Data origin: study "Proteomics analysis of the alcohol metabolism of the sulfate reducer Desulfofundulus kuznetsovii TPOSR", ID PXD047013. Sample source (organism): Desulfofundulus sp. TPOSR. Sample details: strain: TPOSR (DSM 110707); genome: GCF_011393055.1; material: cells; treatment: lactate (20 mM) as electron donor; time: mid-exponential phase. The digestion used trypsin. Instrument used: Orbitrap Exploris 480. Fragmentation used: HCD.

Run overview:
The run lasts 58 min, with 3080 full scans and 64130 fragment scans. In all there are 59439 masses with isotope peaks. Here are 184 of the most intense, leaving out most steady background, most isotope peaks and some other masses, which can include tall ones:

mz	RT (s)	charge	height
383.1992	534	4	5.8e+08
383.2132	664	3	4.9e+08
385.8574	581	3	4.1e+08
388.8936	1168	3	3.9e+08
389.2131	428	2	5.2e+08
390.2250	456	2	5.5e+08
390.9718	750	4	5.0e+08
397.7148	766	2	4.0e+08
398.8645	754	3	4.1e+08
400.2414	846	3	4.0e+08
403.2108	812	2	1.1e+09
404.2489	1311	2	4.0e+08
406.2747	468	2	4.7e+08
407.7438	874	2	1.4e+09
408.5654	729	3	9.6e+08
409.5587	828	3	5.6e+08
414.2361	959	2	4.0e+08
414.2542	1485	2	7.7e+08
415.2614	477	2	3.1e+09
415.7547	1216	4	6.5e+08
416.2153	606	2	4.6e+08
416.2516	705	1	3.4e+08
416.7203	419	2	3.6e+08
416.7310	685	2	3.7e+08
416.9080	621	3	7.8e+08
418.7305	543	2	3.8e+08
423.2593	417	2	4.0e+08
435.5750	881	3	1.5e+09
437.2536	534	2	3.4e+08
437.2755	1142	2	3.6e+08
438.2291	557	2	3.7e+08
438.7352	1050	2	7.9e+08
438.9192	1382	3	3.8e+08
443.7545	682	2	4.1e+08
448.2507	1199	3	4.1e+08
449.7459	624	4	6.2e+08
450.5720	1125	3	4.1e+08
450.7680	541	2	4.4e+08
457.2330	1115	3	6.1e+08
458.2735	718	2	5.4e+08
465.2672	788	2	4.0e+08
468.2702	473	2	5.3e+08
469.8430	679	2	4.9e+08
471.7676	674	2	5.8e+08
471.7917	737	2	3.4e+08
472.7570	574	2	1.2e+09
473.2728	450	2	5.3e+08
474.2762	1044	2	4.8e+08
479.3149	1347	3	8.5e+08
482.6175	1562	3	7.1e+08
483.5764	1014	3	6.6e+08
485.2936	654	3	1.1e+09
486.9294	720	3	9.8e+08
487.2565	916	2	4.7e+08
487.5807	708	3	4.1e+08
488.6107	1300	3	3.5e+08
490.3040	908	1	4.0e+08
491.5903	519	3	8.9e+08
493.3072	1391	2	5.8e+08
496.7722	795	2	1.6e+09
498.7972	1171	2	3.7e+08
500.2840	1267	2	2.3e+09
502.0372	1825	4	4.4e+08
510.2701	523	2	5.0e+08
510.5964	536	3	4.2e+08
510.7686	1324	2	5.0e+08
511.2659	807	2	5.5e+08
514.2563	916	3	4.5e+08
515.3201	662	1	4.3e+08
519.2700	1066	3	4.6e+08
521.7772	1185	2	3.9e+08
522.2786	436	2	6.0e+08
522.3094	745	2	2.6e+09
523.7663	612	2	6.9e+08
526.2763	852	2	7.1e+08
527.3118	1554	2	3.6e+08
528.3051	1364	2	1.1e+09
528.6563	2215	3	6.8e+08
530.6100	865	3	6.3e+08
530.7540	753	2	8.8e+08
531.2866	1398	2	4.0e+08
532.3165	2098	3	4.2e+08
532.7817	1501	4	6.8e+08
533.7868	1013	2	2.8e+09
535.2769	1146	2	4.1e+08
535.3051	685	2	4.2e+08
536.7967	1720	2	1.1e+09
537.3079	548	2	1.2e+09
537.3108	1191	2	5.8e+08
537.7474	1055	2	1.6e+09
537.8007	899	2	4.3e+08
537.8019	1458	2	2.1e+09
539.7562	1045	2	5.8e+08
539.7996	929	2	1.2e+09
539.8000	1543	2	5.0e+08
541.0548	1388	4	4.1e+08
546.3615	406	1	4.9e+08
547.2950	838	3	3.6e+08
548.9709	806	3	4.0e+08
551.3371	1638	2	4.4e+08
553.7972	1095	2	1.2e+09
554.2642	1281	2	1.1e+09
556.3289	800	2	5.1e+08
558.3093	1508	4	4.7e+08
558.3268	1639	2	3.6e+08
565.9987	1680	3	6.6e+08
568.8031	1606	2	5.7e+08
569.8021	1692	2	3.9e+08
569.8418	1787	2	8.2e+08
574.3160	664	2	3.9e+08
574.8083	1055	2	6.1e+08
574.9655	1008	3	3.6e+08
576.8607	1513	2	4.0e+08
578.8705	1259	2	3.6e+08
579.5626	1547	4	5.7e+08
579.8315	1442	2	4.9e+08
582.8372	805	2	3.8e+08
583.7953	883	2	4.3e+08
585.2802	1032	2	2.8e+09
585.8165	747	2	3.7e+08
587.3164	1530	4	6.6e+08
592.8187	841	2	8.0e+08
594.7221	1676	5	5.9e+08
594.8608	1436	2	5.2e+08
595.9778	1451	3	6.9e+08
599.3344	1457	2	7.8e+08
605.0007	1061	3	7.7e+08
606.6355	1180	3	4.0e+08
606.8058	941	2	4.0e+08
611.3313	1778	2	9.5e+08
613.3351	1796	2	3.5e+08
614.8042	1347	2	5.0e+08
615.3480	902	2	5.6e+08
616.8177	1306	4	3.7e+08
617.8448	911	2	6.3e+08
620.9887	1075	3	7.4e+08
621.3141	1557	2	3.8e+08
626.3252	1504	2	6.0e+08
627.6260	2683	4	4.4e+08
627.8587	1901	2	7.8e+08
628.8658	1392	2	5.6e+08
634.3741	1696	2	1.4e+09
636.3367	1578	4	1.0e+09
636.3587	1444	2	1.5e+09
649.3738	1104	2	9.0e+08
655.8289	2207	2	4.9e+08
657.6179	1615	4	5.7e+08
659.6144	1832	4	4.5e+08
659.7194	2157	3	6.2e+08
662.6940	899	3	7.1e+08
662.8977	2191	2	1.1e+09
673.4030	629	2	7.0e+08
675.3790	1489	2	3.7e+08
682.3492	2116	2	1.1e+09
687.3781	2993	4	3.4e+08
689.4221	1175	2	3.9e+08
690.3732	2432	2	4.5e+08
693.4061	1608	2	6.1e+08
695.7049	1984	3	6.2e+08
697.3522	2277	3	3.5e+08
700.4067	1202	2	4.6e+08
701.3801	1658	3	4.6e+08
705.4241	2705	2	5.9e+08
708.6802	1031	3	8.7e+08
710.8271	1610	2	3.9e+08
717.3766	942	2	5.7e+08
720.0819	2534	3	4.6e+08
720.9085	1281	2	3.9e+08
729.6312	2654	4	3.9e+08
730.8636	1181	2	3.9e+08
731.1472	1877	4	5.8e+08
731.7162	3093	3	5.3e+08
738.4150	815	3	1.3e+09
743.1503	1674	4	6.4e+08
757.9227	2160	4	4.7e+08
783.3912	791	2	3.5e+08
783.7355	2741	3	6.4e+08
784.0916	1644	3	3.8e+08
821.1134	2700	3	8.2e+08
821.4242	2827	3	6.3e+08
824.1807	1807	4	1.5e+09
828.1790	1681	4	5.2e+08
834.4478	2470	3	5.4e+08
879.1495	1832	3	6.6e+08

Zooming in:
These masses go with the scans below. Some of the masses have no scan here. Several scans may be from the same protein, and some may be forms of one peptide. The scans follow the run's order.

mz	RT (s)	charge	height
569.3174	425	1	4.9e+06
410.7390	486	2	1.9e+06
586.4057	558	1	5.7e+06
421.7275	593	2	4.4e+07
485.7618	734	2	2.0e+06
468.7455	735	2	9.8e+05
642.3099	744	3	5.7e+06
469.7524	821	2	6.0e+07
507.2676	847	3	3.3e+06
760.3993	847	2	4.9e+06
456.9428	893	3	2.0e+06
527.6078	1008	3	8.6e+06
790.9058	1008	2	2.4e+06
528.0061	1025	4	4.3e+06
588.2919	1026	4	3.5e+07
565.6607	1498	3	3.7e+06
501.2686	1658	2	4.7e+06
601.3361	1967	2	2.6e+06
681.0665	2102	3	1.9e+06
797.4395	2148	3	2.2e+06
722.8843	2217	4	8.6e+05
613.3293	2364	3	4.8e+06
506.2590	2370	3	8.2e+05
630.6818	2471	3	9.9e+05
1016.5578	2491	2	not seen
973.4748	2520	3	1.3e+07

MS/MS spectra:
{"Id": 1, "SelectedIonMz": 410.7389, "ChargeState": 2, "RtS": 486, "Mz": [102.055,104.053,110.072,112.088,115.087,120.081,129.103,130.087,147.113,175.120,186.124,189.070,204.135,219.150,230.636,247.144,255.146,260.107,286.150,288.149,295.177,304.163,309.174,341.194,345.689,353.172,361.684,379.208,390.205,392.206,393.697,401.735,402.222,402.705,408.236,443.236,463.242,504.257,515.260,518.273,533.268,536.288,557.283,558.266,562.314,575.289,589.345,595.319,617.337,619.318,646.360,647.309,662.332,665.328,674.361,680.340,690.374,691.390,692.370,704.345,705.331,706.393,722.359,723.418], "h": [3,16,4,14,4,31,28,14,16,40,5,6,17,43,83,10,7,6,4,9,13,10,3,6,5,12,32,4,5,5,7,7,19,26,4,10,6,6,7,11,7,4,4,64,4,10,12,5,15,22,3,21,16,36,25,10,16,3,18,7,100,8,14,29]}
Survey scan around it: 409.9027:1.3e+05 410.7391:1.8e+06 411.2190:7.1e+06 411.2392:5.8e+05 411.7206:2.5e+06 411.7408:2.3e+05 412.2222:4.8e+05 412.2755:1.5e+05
Peak assignments: y1 147.113; y2 204.135; y6 723.418; b3 341.194; b4 504.257; b5 617.337; b5(2+) 309.174; b6 674.361; y1-18 129.103; y1-17 130.087; y2-18 186.124; y6-17 706.393; a5 589.345; parent-18(2+) 401.735; parent-17(2+) 402.222; imm(R-17) 112.088
Sequence: PSRYLGK (probable)

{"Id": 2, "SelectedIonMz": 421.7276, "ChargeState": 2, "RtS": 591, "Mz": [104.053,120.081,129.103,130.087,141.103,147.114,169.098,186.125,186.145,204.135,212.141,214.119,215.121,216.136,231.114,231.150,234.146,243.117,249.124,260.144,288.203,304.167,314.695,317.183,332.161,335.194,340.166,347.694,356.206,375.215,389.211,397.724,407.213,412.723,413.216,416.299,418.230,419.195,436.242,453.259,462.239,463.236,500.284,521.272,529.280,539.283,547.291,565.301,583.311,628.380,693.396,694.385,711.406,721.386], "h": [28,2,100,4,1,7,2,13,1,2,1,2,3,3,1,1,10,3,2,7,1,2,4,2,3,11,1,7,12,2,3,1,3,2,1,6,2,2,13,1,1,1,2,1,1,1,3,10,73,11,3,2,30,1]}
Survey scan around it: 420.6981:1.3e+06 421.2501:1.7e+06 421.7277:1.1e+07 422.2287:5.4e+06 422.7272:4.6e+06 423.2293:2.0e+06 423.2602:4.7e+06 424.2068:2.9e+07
Peak assignments: y1 147.114; y2 234.146; y3 335.194; y4 436.242; y5 583.311; y6 711.406; y6(2+) 356.206; b2 260.144; b3 407.213; y1-18 129.103; y1-17 130.087; y2-18 216.136; y3-18 317.183; y4-18 418.230; y5-18 565.301; y6-18 693.396; y6-17 694.385; y6-17(2+) 347.694; b2-17 243.117; parent-18(2+) 412.723; parent-17(2+) 413.216; internal FT-18 231.114; internal FT 249.124; imm(M) 104.053; imm(F) 120.081
Sequence: MKFTTSK (secure)

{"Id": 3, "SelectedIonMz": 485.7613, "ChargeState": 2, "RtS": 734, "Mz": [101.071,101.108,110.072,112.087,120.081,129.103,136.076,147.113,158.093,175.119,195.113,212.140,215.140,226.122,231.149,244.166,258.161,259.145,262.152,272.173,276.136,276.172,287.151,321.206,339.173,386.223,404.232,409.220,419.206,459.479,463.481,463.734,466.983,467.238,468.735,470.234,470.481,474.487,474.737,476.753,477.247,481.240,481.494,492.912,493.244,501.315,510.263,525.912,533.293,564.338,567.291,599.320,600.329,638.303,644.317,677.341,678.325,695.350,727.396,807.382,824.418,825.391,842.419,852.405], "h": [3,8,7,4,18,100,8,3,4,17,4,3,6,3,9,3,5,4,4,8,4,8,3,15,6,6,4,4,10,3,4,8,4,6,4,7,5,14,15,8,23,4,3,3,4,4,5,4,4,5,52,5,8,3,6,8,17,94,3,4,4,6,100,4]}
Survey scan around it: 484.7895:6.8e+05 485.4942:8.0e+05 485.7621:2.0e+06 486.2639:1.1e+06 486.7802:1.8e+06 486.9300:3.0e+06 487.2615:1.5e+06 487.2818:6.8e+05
Peak assignments: y1 175.119; y2 262.152; y3 409.220; y5 567.291; y6 695.350; y7 842.419; b2 276.172; b3 404.232; y1-17 158.093; y4-17 493.244; y6-18 677.341; y6-17 678.325; y6-18(2+) 339.173; y7-17 825.391; b2-18 258.161; b2-17 259.145; b3-18 386.223; a1 101.108; parent-18(2+) 476.753; parent-17(2+) 477.247; internal FQ 276.136; imm(Q) 101.071; imm(R-17) 112.087; imm(F) 120.081
Sequence: KFQGTFSR (secure)

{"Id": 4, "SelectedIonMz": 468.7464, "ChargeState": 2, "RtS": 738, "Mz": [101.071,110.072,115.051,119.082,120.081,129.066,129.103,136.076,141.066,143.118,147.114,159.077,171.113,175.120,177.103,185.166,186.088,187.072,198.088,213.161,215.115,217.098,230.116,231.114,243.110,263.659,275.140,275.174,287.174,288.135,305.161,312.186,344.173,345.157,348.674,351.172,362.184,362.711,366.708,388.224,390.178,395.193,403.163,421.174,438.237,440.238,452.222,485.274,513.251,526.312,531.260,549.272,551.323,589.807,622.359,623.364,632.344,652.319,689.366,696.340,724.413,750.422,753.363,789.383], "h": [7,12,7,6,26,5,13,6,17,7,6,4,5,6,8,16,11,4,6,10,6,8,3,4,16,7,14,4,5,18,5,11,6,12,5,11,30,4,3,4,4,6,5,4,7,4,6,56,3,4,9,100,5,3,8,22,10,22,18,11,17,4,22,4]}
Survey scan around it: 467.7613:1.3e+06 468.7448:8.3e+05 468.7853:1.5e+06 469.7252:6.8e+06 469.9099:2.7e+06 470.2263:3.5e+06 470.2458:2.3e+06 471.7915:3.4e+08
Peak assignments: y1 147.114; y3 275.174; y4 438.237; y5 551.323; y6 622.359; y7 750.422; b2 187.072; y1-18 129.103; a2 159.077; imm(Q) 101.071; imm(Y) 136.076
Sequence: ADQALYGAK (probable)
Apparently also in the isolation window: GGAGFPTGM[Oxidation]K (2+, m/z 469.72): b2 115.051; b3 186.088; b4 243.110; y3 351.172; b5 390.178; y4 452.222; y5 549.272; y6 696.340; y7 753.363

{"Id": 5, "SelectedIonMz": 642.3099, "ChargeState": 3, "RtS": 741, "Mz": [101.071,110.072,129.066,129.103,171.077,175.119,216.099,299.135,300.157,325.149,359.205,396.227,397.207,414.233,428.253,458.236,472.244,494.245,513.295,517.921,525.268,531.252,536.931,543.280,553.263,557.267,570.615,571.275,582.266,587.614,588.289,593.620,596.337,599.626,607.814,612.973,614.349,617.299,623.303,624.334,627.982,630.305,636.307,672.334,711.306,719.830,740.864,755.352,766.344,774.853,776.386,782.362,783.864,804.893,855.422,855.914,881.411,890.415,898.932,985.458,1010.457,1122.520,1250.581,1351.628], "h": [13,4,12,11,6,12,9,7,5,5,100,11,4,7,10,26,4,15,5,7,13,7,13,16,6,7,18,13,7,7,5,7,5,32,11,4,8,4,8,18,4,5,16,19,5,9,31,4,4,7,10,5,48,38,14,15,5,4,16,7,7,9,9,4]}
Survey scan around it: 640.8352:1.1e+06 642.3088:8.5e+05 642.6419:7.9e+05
Peak assignments: y1 175.119; y3 359.205; y5 531.252; y8(2+) 458.236; y11(2+) 607.814; y12(2+) 672.334; y13(2+) 740.864; y14(2+) 776.386; y15(2+) 804.893; y16(2+) 855.422; y16(3+) 570.615; y17(2+) 898.932; y17(3+) 599.626; y18(3+) 623.303; b2 129.066; b3 216.099; b7 582.266; b8 711.306; b10 881.411; b11 1010.457; b16(2+) 783.864; y17-17(2+) 890.415; b4-18 299.135; b16-18(2+) 774.853; a2 101.071; parent-18(3+) 636.307; internal EAV 300.157; imm(H) 110.072
Sequence: GASTGAHEAVELRDGDPSR (secure)

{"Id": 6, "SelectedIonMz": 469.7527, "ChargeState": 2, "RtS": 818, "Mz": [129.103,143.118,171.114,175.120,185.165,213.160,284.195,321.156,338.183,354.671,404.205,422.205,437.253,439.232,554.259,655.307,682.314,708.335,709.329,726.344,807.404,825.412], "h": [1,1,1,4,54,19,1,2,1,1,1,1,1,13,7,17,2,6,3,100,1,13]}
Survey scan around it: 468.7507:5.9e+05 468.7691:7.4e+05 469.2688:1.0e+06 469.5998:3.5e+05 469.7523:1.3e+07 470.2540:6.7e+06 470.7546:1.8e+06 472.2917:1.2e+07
Peak assignments: y1 175.120; y2 338.183; y3 439.232; y4 554.259; y5 655.307; y6 726.344; y7 825.412; b2 213.160; b3 284.195; y2-17 321.156; y3-17 422.205; y6-18 708.335; y6-18(2+) 354.671; y7-18 807.404; y7-18(2+) 404.205; a2 185.165; internal VA-28 143.118; internal VA 171.114
Sequence: LVATDTYR (secure)

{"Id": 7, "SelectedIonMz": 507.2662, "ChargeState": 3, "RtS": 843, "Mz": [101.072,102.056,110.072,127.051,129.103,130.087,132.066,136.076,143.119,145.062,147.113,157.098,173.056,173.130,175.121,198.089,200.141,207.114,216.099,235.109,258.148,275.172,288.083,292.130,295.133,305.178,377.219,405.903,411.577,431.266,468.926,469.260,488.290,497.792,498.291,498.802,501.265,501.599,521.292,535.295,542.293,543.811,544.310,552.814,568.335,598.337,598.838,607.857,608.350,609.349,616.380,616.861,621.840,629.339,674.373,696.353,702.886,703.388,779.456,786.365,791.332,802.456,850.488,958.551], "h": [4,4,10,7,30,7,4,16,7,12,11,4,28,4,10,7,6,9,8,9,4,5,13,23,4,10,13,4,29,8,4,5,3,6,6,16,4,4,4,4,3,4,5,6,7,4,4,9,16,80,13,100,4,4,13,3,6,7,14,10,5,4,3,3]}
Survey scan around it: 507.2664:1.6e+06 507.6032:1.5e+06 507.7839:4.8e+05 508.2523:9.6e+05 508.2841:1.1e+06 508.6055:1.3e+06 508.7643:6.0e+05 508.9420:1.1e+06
Peak assignments: y1 147.113; y2 275.172; y4 431.266; y6 616.380; y10(2+) 568.335; y11(2+) 616.861; y11(3+) 411.577; y12(2+) 674.373; y13(2+) 702.886; y13(3+) 468.926; b2 173.056; b3 288.083; b7 791.332; y1-18 129.103; y1-17 130.087; y2-17 258.148; y11-18(2+) 607.857; y11-17(2+) 608.350; a2 145.062; parent-18(3+) 501.265; internal GV 157.098; imm(Q) 101.072; imm(Y) 136.076; y13(3+) M+1 469.260; parent-18(3+) M+1 501.599; y13(2+) M+1 703.388
Sequence: DGDPSRYLGKGVQK (probable)

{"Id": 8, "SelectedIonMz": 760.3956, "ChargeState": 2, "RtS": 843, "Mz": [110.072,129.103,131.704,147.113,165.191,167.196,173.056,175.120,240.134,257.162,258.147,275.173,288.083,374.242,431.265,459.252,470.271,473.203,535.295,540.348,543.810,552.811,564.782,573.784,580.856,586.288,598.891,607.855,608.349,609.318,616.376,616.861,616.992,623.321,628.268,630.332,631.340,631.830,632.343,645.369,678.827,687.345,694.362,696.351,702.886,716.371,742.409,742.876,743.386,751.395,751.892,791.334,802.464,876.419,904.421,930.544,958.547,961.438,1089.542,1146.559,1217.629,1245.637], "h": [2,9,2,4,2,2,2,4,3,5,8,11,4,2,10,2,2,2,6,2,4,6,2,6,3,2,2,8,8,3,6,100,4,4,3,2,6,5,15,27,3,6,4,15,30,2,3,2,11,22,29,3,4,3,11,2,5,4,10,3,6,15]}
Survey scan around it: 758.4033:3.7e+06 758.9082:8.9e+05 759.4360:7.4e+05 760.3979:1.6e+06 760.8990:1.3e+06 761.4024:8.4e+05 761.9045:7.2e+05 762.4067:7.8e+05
Same neutral mass as scan 7, at another charge and at about the same time. Shared peaks include scan 7's b3, b7, y1, y2, y4, y6, y11(2+) and y13(2+).
Peak assignments: y1 147.113; y2 275.173; y3 374.242; y4 431.265; y6 616.376; y11(2+) 616.861; y13(2+) 702.886; b2 173.056; b3 288.083; b6 628.268; b7 791.334; b8 904.421; b9 961.438; b10 1089.542; b11 1146.559; b11(2+) 573.784; b12 1245.637; b12(2+) 623.321; b13(2+) 687.345; y1-18 129.103; y2-18 257.162; y2-17 258.147; y11-18(2+) 607.855; y11-17(2+) 608.349; y13-17(2+) 694.362; b11-18(2+) 564.782; b13-17(2+) 678.827; a8 876.419; a12 1217.629; parent-18(2+) 751.395; parent-17(2+) 751.892
Sequence: DGDPSRYLGKGVQK (probable)

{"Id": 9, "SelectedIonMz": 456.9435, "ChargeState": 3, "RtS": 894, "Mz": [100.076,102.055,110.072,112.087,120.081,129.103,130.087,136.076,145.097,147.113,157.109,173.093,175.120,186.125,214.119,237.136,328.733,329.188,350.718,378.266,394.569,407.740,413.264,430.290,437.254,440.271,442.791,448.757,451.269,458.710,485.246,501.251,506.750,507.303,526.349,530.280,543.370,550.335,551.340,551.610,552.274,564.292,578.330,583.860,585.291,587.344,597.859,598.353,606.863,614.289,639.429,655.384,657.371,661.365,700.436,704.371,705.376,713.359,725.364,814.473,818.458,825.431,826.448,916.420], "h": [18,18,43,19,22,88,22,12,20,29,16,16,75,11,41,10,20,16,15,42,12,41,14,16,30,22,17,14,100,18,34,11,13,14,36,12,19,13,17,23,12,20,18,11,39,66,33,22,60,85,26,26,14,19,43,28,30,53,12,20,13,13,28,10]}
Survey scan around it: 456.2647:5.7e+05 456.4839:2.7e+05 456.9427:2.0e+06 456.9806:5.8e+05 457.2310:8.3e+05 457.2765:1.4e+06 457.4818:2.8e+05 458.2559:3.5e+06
Peak assignments: y1 175.120; y3 430.290; y4 543.370; y5(2+) 328.733; y6(2+) 378.266; y7(2+) 442.791; y8(2+) 507.303; y10(2+) 606.863; b4 485.246; b5 614.289; b6 713.359; b7 826.448; b10(2+) 597.859; y1-18 157.109; y3-17 413.264; y4-17 526.349; y5-17 639.429; y10-17(2+) 598.353; parent-17(3+) 451.269; imm(E) 102.055; imm(R-17) 112.087
Sequence: RQAEEVLLVRR (secure)

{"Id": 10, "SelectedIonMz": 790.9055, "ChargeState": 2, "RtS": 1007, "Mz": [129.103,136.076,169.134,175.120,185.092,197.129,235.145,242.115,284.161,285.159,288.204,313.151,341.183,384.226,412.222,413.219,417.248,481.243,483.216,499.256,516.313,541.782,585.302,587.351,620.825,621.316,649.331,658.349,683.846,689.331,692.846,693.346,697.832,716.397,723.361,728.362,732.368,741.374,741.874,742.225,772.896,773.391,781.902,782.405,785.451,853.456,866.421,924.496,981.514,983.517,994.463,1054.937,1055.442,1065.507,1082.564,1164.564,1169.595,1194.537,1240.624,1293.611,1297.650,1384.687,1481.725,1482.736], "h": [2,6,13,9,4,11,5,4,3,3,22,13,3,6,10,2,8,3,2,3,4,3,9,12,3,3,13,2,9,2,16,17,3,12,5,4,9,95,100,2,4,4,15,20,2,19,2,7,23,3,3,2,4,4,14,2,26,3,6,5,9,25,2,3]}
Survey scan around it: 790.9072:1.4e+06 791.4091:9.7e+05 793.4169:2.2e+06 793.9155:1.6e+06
Peak assignments: y1 175.120; y2 288.204; y3 417.248; y4 516.313; y5 587.351; y6 716.397; y7 853.456; y8 924.496; y9 981.514; y10 1082.564; y10(2+) 541.782; y11 1169.595; y11(2+) 585.302; y12 1240.624; y12(2+) 620.825; y13 1297.650; y13(2+) 649.331; y14 1384.687; y14(2+) 692.846; y15(2+) 741.374; b2 197.129; b3 284.161; b4 341.183; b5 412.222; b6 499.256; b9 728.362; b11 994.463; b12 1065.507; b13 1164.564; b14 1293.611; y14-18(2+) 683.846; y15-18(2+) 732.368; b6-18 481.243; a2 169.134; a5 384.226; parent-18(2+) 781.902; internal PS 185.092; internal PSG 242.115; internal PSGA 313.151; y14(2+) M+1 693.346; y15(2+) M+1 741.874; parent-18(2+) M+1 782.405
Sequence: VPSGASTGAHEAVELR (secure)

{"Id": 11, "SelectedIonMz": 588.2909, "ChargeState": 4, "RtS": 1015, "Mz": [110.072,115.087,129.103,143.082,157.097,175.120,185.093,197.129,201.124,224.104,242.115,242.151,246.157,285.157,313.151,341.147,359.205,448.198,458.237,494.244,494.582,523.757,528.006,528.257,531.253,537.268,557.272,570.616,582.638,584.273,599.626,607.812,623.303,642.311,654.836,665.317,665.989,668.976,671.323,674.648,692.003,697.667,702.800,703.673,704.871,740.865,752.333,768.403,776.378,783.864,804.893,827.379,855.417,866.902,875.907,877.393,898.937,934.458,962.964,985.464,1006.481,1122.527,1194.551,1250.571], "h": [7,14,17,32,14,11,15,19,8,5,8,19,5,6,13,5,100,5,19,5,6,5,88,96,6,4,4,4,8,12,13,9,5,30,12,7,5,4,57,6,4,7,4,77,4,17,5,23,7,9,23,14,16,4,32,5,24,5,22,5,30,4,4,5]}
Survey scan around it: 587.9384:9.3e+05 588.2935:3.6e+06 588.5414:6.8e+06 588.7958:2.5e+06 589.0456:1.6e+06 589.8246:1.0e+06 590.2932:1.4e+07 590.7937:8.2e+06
Relative to scan 5, this peptide measures about 425.23 Da heavier. Recurring here: that scan's y13(2+), y14(2+), y15(2+), y16(2+), y16(3+), y17(2+), y17(3+) and y18(3+).
Peak assignments: y1 175.120; y3 359.205; y5 531.253; y8(2+) 458.237; y11(2+) 607.812; y13(2+) 740.865; y13(3+) 494.244; y14(2+) 776.378; y15(2+) 804.893; y16(2+) 855.417; y16(3+) 570.616; y17(2+) 898.937; y17(3+) 599.626; y18(2+) 934.458; y18(3+) 623.303; y19(2+) 962.964; y19(3+) 642.311; y20(2+) 1006.481; y20(3+) 671.323; y21(3+) 703.673; y21(4+) 528.006; b2 143.082; b3 242.151; a2 115.087; internal PS-28 157.097; internal PS 185.093; internal VP 197.129; internal PSG-18 224.104; internal PSG 242.115; internal PSGA 313.151; imm(H) 110.072; y13(3+) M+1 494.582; y21(4+) M+1 528.257
Sequence: AAVPSGASTGAHEAVELRDGDPSR (secure)

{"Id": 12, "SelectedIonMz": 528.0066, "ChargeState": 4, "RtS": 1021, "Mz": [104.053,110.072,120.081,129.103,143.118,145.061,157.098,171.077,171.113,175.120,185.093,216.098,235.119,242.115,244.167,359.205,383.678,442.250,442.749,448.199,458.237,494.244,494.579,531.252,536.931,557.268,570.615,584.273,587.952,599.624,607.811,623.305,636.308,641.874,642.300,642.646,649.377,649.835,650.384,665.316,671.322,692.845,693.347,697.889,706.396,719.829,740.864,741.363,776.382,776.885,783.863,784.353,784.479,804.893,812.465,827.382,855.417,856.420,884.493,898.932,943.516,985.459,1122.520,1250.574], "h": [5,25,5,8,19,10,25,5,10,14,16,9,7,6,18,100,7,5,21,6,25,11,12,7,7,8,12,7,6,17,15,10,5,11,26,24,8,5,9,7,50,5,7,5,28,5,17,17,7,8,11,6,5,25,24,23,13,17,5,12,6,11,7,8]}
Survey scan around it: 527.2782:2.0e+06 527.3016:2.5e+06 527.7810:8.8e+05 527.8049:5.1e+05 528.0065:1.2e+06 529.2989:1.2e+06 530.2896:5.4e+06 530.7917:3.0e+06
Against scan 5, the neutral mass is about 184.09 Da heavier. Shared peaks include scan 5's y13(2+), y14(2+), y15(2+), y16(2+), y16(3+), y17(2+), y17(3+) and y18(3+).
Peak assignments: y1 175.120; y3 359.205; y5 531.252; y8(2+) 458.237; y11(2+) 607.811; y13(2+) 740.864; y13(3+) 494.244; y14(2+) 776.382; y15(2+) 804.893; y15(3+) 536.931; y16(2+) 855.417; y16(3+) 570.615; y17(2+) 898.932; y17(3+) 599.624; y18(3+) 623.305; y20(3+) 671.322; b2 185.093; b3 242.115; b9(2+) 383.678; b10(2+) 448.199; b18(3+) 584.273; a2 157.098; internal AV-28 143.118; internal SG 145.061; internal AV 171.113; internal SGA 216.098; imm(H) 110.072; y13(3+) M+1 494.579; y13(2+) M+1 741.363; y14(2+) M+1 776.885
Sequence: PSGASTGAHEAVELRDGDPSR (secure)

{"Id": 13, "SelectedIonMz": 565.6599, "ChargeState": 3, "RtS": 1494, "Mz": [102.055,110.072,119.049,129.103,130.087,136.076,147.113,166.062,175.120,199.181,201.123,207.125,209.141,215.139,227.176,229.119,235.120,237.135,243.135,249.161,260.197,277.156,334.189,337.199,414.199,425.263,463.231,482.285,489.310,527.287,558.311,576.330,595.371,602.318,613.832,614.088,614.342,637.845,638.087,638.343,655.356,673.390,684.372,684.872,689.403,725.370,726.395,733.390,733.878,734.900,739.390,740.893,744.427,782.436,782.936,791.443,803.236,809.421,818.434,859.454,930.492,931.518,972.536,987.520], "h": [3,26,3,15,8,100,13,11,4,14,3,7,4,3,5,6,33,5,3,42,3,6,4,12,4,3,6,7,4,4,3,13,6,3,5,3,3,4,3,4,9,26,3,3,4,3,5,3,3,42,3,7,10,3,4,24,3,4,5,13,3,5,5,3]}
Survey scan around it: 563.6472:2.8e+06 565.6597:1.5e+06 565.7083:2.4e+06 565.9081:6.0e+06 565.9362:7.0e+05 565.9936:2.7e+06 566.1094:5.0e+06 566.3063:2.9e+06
Peak assignments: none made
Sequence: no reliable match

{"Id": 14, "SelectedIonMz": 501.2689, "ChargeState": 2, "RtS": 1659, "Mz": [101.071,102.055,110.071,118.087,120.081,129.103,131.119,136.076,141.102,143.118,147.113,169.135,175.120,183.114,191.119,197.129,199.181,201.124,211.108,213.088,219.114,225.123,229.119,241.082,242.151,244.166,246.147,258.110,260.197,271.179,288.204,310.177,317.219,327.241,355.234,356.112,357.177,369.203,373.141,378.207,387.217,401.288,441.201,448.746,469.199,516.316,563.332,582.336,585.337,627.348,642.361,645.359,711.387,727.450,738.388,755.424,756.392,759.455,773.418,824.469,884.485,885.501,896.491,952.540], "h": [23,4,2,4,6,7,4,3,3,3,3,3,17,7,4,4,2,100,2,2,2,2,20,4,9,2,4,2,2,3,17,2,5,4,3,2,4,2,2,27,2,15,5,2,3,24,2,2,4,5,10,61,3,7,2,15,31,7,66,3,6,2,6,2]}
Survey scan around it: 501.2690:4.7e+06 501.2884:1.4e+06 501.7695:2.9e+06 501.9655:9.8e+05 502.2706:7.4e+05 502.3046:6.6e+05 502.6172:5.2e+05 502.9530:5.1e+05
Peak assignments: y1 175.120; y2 288.204; y3 401.288; y4 516.316; y5 645.359; y6 773.418; y6(2+) 387.217; b2 229.119; b3 357.177; y2-17 271.179; y5-18 627.348; y6-17 756.392; y6-18(2+) 378.207; b2-18 211.108; b4-17 469.199; a2 201.124; internal LQ 242.151; internal QE 258.110; imm(Q) 101.071; imm(E) 102.055
Sequence: DLQEDILR (probable)

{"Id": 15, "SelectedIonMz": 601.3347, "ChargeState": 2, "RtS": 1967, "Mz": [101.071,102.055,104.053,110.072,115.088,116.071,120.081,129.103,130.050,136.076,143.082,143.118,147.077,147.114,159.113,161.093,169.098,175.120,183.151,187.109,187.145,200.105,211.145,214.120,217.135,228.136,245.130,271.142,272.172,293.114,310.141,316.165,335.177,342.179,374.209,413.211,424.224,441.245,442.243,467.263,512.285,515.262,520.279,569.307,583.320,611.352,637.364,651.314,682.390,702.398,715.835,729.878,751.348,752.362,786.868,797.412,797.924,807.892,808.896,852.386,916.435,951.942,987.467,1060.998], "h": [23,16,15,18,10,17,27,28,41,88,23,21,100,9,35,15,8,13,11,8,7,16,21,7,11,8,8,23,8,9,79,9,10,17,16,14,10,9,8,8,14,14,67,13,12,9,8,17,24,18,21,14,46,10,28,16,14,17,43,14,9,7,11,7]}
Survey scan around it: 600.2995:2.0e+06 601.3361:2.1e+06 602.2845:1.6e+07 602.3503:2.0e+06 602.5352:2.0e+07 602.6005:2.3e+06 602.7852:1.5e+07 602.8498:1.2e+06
Peak assignments: y1 147.077; y2 310.141; y4 520.279; b2 143.082; b3 214.120; b4 342.179; b6 512.285; b7 569.307; b8 682.390; y1-17 130.050; y2-17 293.114; a2 115.088; internal AVG 228.136; internal AAQ 271.142; internal PLY 374.209; imm(Q) 101.071; imm(Y) 136.076
Sequence: AAAQAVGLPLYQ (secure)

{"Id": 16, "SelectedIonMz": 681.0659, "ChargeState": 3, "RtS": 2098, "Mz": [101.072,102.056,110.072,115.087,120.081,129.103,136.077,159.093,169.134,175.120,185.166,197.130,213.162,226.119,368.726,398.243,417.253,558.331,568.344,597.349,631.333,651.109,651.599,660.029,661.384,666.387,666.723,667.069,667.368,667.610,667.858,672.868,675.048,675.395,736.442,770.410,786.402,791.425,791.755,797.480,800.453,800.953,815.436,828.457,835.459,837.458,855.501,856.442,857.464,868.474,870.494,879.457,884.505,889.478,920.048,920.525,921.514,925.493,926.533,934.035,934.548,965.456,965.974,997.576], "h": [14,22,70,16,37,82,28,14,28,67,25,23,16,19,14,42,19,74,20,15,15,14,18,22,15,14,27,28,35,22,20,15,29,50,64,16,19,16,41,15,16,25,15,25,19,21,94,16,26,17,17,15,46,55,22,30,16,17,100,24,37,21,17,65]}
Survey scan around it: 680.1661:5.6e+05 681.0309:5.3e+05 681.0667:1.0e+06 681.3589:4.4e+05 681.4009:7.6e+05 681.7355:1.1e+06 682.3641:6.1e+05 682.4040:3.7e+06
Peak assignments: y1 175.120; y10(2+) 558.331; y14(2+) 800.453; b7 797.480; b8 926.533; b9 997.576; b16(2+) 884.505; b17(2+) 934.035; y16-17(2+) 920.525; b6-18 666.387; b6-17 667.368; parent-18(3+) 675.048; parent-17(3+) 675.395; imm(E) 102.056; y14(2+) M+1 800.953
Sequence: LATREILEATERASLLVR (probable)

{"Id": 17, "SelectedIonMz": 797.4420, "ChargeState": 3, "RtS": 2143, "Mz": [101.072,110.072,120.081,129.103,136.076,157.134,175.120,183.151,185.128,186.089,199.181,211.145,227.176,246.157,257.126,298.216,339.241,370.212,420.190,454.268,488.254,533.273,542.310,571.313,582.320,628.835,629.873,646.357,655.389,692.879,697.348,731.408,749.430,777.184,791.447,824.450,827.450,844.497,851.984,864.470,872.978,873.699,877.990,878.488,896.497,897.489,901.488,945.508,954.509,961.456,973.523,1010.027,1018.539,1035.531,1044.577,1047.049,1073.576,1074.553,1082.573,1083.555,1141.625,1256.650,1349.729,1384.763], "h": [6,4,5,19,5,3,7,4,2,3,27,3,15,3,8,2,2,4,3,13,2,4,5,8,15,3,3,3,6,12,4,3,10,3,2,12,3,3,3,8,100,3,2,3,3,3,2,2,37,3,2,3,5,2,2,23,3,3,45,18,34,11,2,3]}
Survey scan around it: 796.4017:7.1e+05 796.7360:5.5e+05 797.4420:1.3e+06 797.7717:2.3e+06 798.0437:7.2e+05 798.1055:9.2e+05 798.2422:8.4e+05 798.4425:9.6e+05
Peak assignments: y1 175.120; y10(2+) 629.873; y13(2+) 824.450; y14(2+) 872.978; y15(2+) 954.509; y16(2+) 1018.539; y17(2+) 1047.049; y18(2+) 1082.573; b2 227.176; b3 298.216; b6 646.357; y7-17 901.488; y14-17(2+) 864.470; y15-18(2+) 945.508; y16-17(2+) 1010.027; a2 199.181; internal IA-28 157.134; internal IP-28 183.151; internal IA 185.128; internal GQ 186.089; internal IP 211.145; internal AGQ 257.126; internal IAGQ 370.212; internal AGQY 420.190; imm(Q) 101.072; imm(F) 120.081; imm(Y) 136.076
Sequence: LIAGQYPPYEQVIPREFITR (probable)

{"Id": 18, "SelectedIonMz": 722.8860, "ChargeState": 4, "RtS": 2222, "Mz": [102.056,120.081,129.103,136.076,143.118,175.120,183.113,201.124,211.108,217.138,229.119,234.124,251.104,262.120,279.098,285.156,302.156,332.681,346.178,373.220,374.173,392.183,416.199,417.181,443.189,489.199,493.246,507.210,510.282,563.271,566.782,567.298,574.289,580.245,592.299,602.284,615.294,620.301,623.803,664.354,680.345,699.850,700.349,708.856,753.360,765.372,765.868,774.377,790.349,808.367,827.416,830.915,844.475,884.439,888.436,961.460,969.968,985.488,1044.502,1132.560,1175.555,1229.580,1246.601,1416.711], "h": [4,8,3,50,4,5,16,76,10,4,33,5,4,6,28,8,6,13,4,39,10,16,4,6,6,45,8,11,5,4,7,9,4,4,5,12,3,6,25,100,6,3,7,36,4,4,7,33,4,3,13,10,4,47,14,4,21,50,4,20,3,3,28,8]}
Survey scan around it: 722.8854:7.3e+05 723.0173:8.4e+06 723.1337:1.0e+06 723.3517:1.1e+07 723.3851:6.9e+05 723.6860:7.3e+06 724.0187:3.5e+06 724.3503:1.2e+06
Peak assignments: none made
Sequence: unassigned
A peptide near this m/z would explain some peaks: EVYDLMGINFTGYPGHPTR (3+, m/z 723.02): y1 175.120; b2 229.119; y3 373.220; b3 392.183; b4 507.210; y4 510.282; y5 567.298; y6 664.354; y7 827.416; y8 884.439; y9 985.488; y10 1132.560; y11 1246.601

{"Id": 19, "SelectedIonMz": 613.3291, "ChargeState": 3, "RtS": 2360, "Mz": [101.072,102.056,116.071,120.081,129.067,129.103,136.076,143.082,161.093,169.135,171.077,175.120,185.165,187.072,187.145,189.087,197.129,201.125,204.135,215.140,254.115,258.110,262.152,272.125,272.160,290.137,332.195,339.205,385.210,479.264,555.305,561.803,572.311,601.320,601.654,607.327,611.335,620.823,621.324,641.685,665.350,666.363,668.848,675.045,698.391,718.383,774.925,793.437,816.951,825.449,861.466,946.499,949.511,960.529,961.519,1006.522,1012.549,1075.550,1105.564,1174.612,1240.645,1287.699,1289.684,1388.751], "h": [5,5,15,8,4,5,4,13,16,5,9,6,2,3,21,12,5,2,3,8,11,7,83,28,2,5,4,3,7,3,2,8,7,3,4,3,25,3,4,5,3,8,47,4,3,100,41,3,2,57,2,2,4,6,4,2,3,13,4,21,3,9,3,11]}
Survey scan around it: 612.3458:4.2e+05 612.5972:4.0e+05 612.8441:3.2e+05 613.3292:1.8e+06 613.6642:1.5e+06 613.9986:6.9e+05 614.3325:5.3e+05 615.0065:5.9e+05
Peak assignments: y1 175.120; y2 262.152; y9(2+) 561.803; y10(2+) 611.335; y11(2+) 668.848; y12(2+) 718.383; y13(2+) 774.925; y14(2+) 825.449; b2 189.087; b3 290.137; y9-17 1105.564; b2-18 171.077; b3-18 272.125; b4-18 385.210; a2 161.093; parent-18(3+) 607.327; internal TI-28 187.145; internal TI-18 197.129; internal TI 215.140; imm(E) 102.056; imm(Y) 136.076
Sequence: STTIVDVYAREILDSR (secure)

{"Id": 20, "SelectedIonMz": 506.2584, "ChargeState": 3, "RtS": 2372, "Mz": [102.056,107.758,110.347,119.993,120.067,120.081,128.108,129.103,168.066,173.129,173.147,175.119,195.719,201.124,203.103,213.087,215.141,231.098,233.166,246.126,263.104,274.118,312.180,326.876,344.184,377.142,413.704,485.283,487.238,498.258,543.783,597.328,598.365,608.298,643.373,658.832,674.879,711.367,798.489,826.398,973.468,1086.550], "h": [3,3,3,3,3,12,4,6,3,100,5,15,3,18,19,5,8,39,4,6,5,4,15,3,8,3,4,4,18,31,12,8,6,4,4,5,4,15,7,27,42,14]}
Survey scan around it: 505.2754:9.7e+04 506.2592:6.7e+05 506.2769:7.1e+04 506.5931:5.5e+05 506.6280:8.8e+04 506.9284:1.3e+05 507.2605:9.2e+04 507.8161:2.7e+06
Peak assignments: y1 175.119; y2 312.180; y3 498.258; y4 597.328; y5 711.367; y6 826.398; y6(2+) 413.704; y7 973.468; y7(2+) 487.238; y8 1086.550; y8(2+) 543.783; y9(2+) 608.298; y10(2+) 658.832; b2 201.124; a2 173.129; internal TE-28 203.103; internal TE-18 213.087; internal LT 215.141; internal TE 231.098; internal FD 263.104; internal LTE 344.184; imm(E) 102.056; imm(F) 120.081
Sequence: SLTEIFDNVWHR (secure)

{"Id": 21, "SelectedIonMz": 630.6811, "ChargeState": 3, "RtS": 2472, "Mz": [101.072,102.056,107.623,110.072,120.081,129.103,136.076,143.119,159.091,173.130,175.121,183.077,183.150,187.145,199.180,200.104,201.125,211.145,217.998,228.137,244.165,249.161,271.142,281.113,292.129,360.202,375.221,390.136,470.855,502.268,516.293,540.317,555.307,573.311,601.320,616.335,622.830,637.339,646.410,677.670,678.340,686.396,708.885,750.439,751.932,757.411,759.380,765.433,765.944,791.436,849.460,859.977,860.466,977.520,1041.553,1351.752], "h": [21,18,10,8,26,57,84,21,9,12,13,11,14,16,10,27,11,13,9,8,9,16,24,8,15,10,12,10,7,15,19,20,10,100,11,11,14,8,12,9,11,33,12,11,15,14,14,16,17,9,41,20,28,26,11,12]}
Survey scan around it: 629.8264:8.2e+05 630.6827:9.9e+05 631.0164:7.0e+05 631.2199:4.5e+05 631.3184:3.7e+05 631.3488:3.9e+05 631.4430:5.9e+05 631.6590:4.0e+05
Peak assignments: y1 175.121; y3 360.202; y5 516.293; y6 573.311; y7 686.396; y8 849.460; y9 977.520; b2 200.104; b3 271.142; b6 540.317; b8 750.439; b2-17 183.077; internal LP-28 183.150; internal LP 211.145; internal AVG 228.137; internal YQ 292.129; internal PLYQ 502.268; imm(Q) 101.072; imm(Y) 136.076
Sequence: AQAVGLPLYQYLGGVNAR (secure)

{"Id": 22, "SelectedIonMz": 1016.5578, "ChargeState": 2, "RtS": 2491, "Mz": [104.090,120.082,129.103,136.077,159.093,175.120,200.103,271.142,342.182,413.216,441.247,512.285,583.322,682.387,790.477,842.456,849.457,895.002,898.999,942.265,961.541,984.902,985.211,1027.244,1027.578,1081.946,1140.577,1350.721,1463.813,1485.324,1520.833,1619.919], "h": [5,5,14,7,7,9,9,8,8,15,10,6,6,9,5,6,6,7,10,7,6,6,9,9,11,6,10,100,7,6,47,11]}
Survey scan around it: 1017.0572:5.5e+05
Relative to scan 21, the neutral mass is about 142.08 Da heavier. The peaks in common include that scan's y1 and y8. Shifted by that mass: that scan's b2 to 342.182 (b4 here), b3 to 413.216 (b5 here), b6 to 682.387 (b8 here).
Peak assignments: y1 175.120; y8 849.457; y10 1140.577; y12 1350.721; y13 1463.813; y14 1520.833; y15 1619.919; b4 342.182; b5 413.216; b6 512.285; b8 682.387; internal AQ 200.103; internal AAQ 271.142; imm(Y) 136.077
Sequence: AAAQAVGLPLYQYLGGVNAR (probable)

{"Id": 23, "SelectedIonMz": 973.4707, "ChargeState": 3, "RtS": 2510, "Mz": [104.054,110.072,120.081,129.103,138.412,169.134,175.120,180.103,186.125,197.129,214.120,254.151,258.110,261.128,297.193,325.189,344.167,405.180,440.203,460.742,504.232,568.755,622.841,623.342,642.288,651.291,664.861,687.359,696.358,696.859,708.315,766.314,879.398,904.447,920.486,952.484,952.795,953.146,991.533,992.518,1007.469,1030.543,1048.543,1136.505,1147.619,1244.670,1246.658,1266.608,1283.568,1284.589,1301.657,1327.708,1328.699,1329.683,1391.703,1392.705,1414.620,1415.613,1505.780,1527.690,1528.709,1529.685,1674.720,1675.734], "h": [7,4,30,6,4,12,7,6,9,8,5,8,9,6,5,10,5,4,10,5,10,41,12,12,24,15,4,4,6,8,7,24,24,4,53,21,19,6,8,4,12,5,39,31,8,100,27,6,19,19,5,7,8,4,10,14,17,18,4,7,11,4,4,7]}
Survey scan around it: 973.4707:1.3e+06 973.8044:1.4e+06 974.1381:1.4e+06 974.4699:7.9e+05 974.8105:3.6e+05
Peak assignments: y1 175.120; b6 651.291; b7 766.314; b8 879.398; b8(2+) 440.203; b9 1007.469; b9(2+) 504.232; b10 1136.505; b10(2+) 568.755; b11 1283.568; b11(2+) 642.288; b12 1414.620; b13 1527.690; b14 1674.720; internal PVG 254.151; internal PVGA 325.189; internal M[Oxidation]PV 344.167; internal QEF 405.180; imm(M) 104.054; imm(H) 110.072; imm(F) 120.081; b12 M+1 1415.613; b14 M+1 1675.734
Sequence: HADNNVDIQEFMIM[Oxidation]PVGAPNFAEALR isolated at M+3 (favoured); alternatively HADNNVDIQEFMIM[Oxidation]PVGAPN[Deamidated]FAEALR isolated at M+2 (outside chance)
Deamidation and a 13C precursor both add about 1 Da.

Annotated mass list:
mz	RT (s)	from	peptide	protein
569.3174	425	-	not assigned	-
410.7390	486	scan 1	PSRYLGK	eno
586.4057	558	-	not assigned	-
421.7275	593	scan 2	MKFTTSK	Beta sliding clamp (A0A1M6D1A6)
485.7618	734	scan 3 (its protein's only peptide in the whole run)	KFQGTFSR	GTPase, G3E family (A0A1M6HVM2) (rests on one peptide)
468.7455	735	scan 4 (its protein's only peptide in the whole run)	ADQALYGAK	Diguanylate cyclase with GAF sensor (A0A1M6I283) (rests on one peptide)
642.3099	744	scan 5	GASTGAHEAVELRDGDPSR	eno
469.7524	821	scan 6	LVATDTYR	Beta sliding clamp (A0A1M6D1A6)
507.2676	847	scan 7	DGDPSRYLGKGVQK	eno
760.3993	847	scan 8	DGDPSRYLGKGVQK	eno
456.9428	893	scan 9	RQAEEVLLVRR	Antitoxin of toxin-antitoxin, RelE / RelB, TA system (A0A1M6LSC9)
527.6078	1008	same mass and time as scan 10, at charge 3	VPSGASTGAHEAVELR	eno
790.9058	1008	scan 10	VPSGASTGAHEAVELR	eno
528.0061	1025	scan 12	PSGASTGAHEAVELRDGDPSR	eno
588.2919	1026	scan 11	AAVPSGASTGAHEAVELRDGDPSR	eno
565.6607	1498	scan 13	not assigned	-
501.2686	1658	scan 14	DLQEDILR	Antitoxin of toxin-antitoxin, RelE / RelB, TA system (A0A1M6LSC9)
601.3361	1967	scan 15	AAAQAVGLPLYQ	eno
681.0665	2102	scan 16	LATREILEATERASLLVR	Beta sliding clamp (A0A1M6D1A6)
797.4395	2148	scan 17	LIAGQYPPYEQVIPREFITR	Beta sliding clamp (A0A1M6D1A6)
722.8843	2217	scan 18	not assigned	-
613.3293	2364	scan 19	STTIVDVYAREILDSR	eno
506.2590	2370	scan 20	SLTEIFDNVWHR	Antitoxin of toxin-antitoxin, RelE / RelB, TA system (A0A1M6LSC9)
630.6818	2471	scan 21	AQAVGLPLYQYLGGVNAR	eno
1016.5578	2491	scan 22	AAAQAVGLPLYQYLGGVNAR	eno
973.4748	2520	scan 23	HADNNVDIQEFMIM[Oxidation]PVGAPNFAEALR isolated at M+3 (uncertain)	a variant or close relative of eno

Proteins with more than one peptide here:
- Scans 1, 5, 7, 8, 10, 11, 12, 15, 19, 21, 22 and 23: 11 peptides of Enolase (eno, A0A1M6C4K1, Desulfofundulus thermosubterraneus) or of its close relatives.
- Scans 2, 6, 16 and 17: 4 peptides of Beta sliding clamp (SAMN02745219_00792, A0A1M6D1A6, Desulfofundulus thermosubterraneus). These scans cover residues 1-7, 169-176, 237-256 and 259-276 of its 369 residues.
- Scans 9, 14 and 20: 3 peptides of Antitoxin of toxin-antitoxin, RelE / RelB, TA system (SAMN02745219_03223, A0A1M6LSC9, Desulfofundulus thermosubterraneus). These scans cover residues 15-26 and 35-53 of its 141 residues.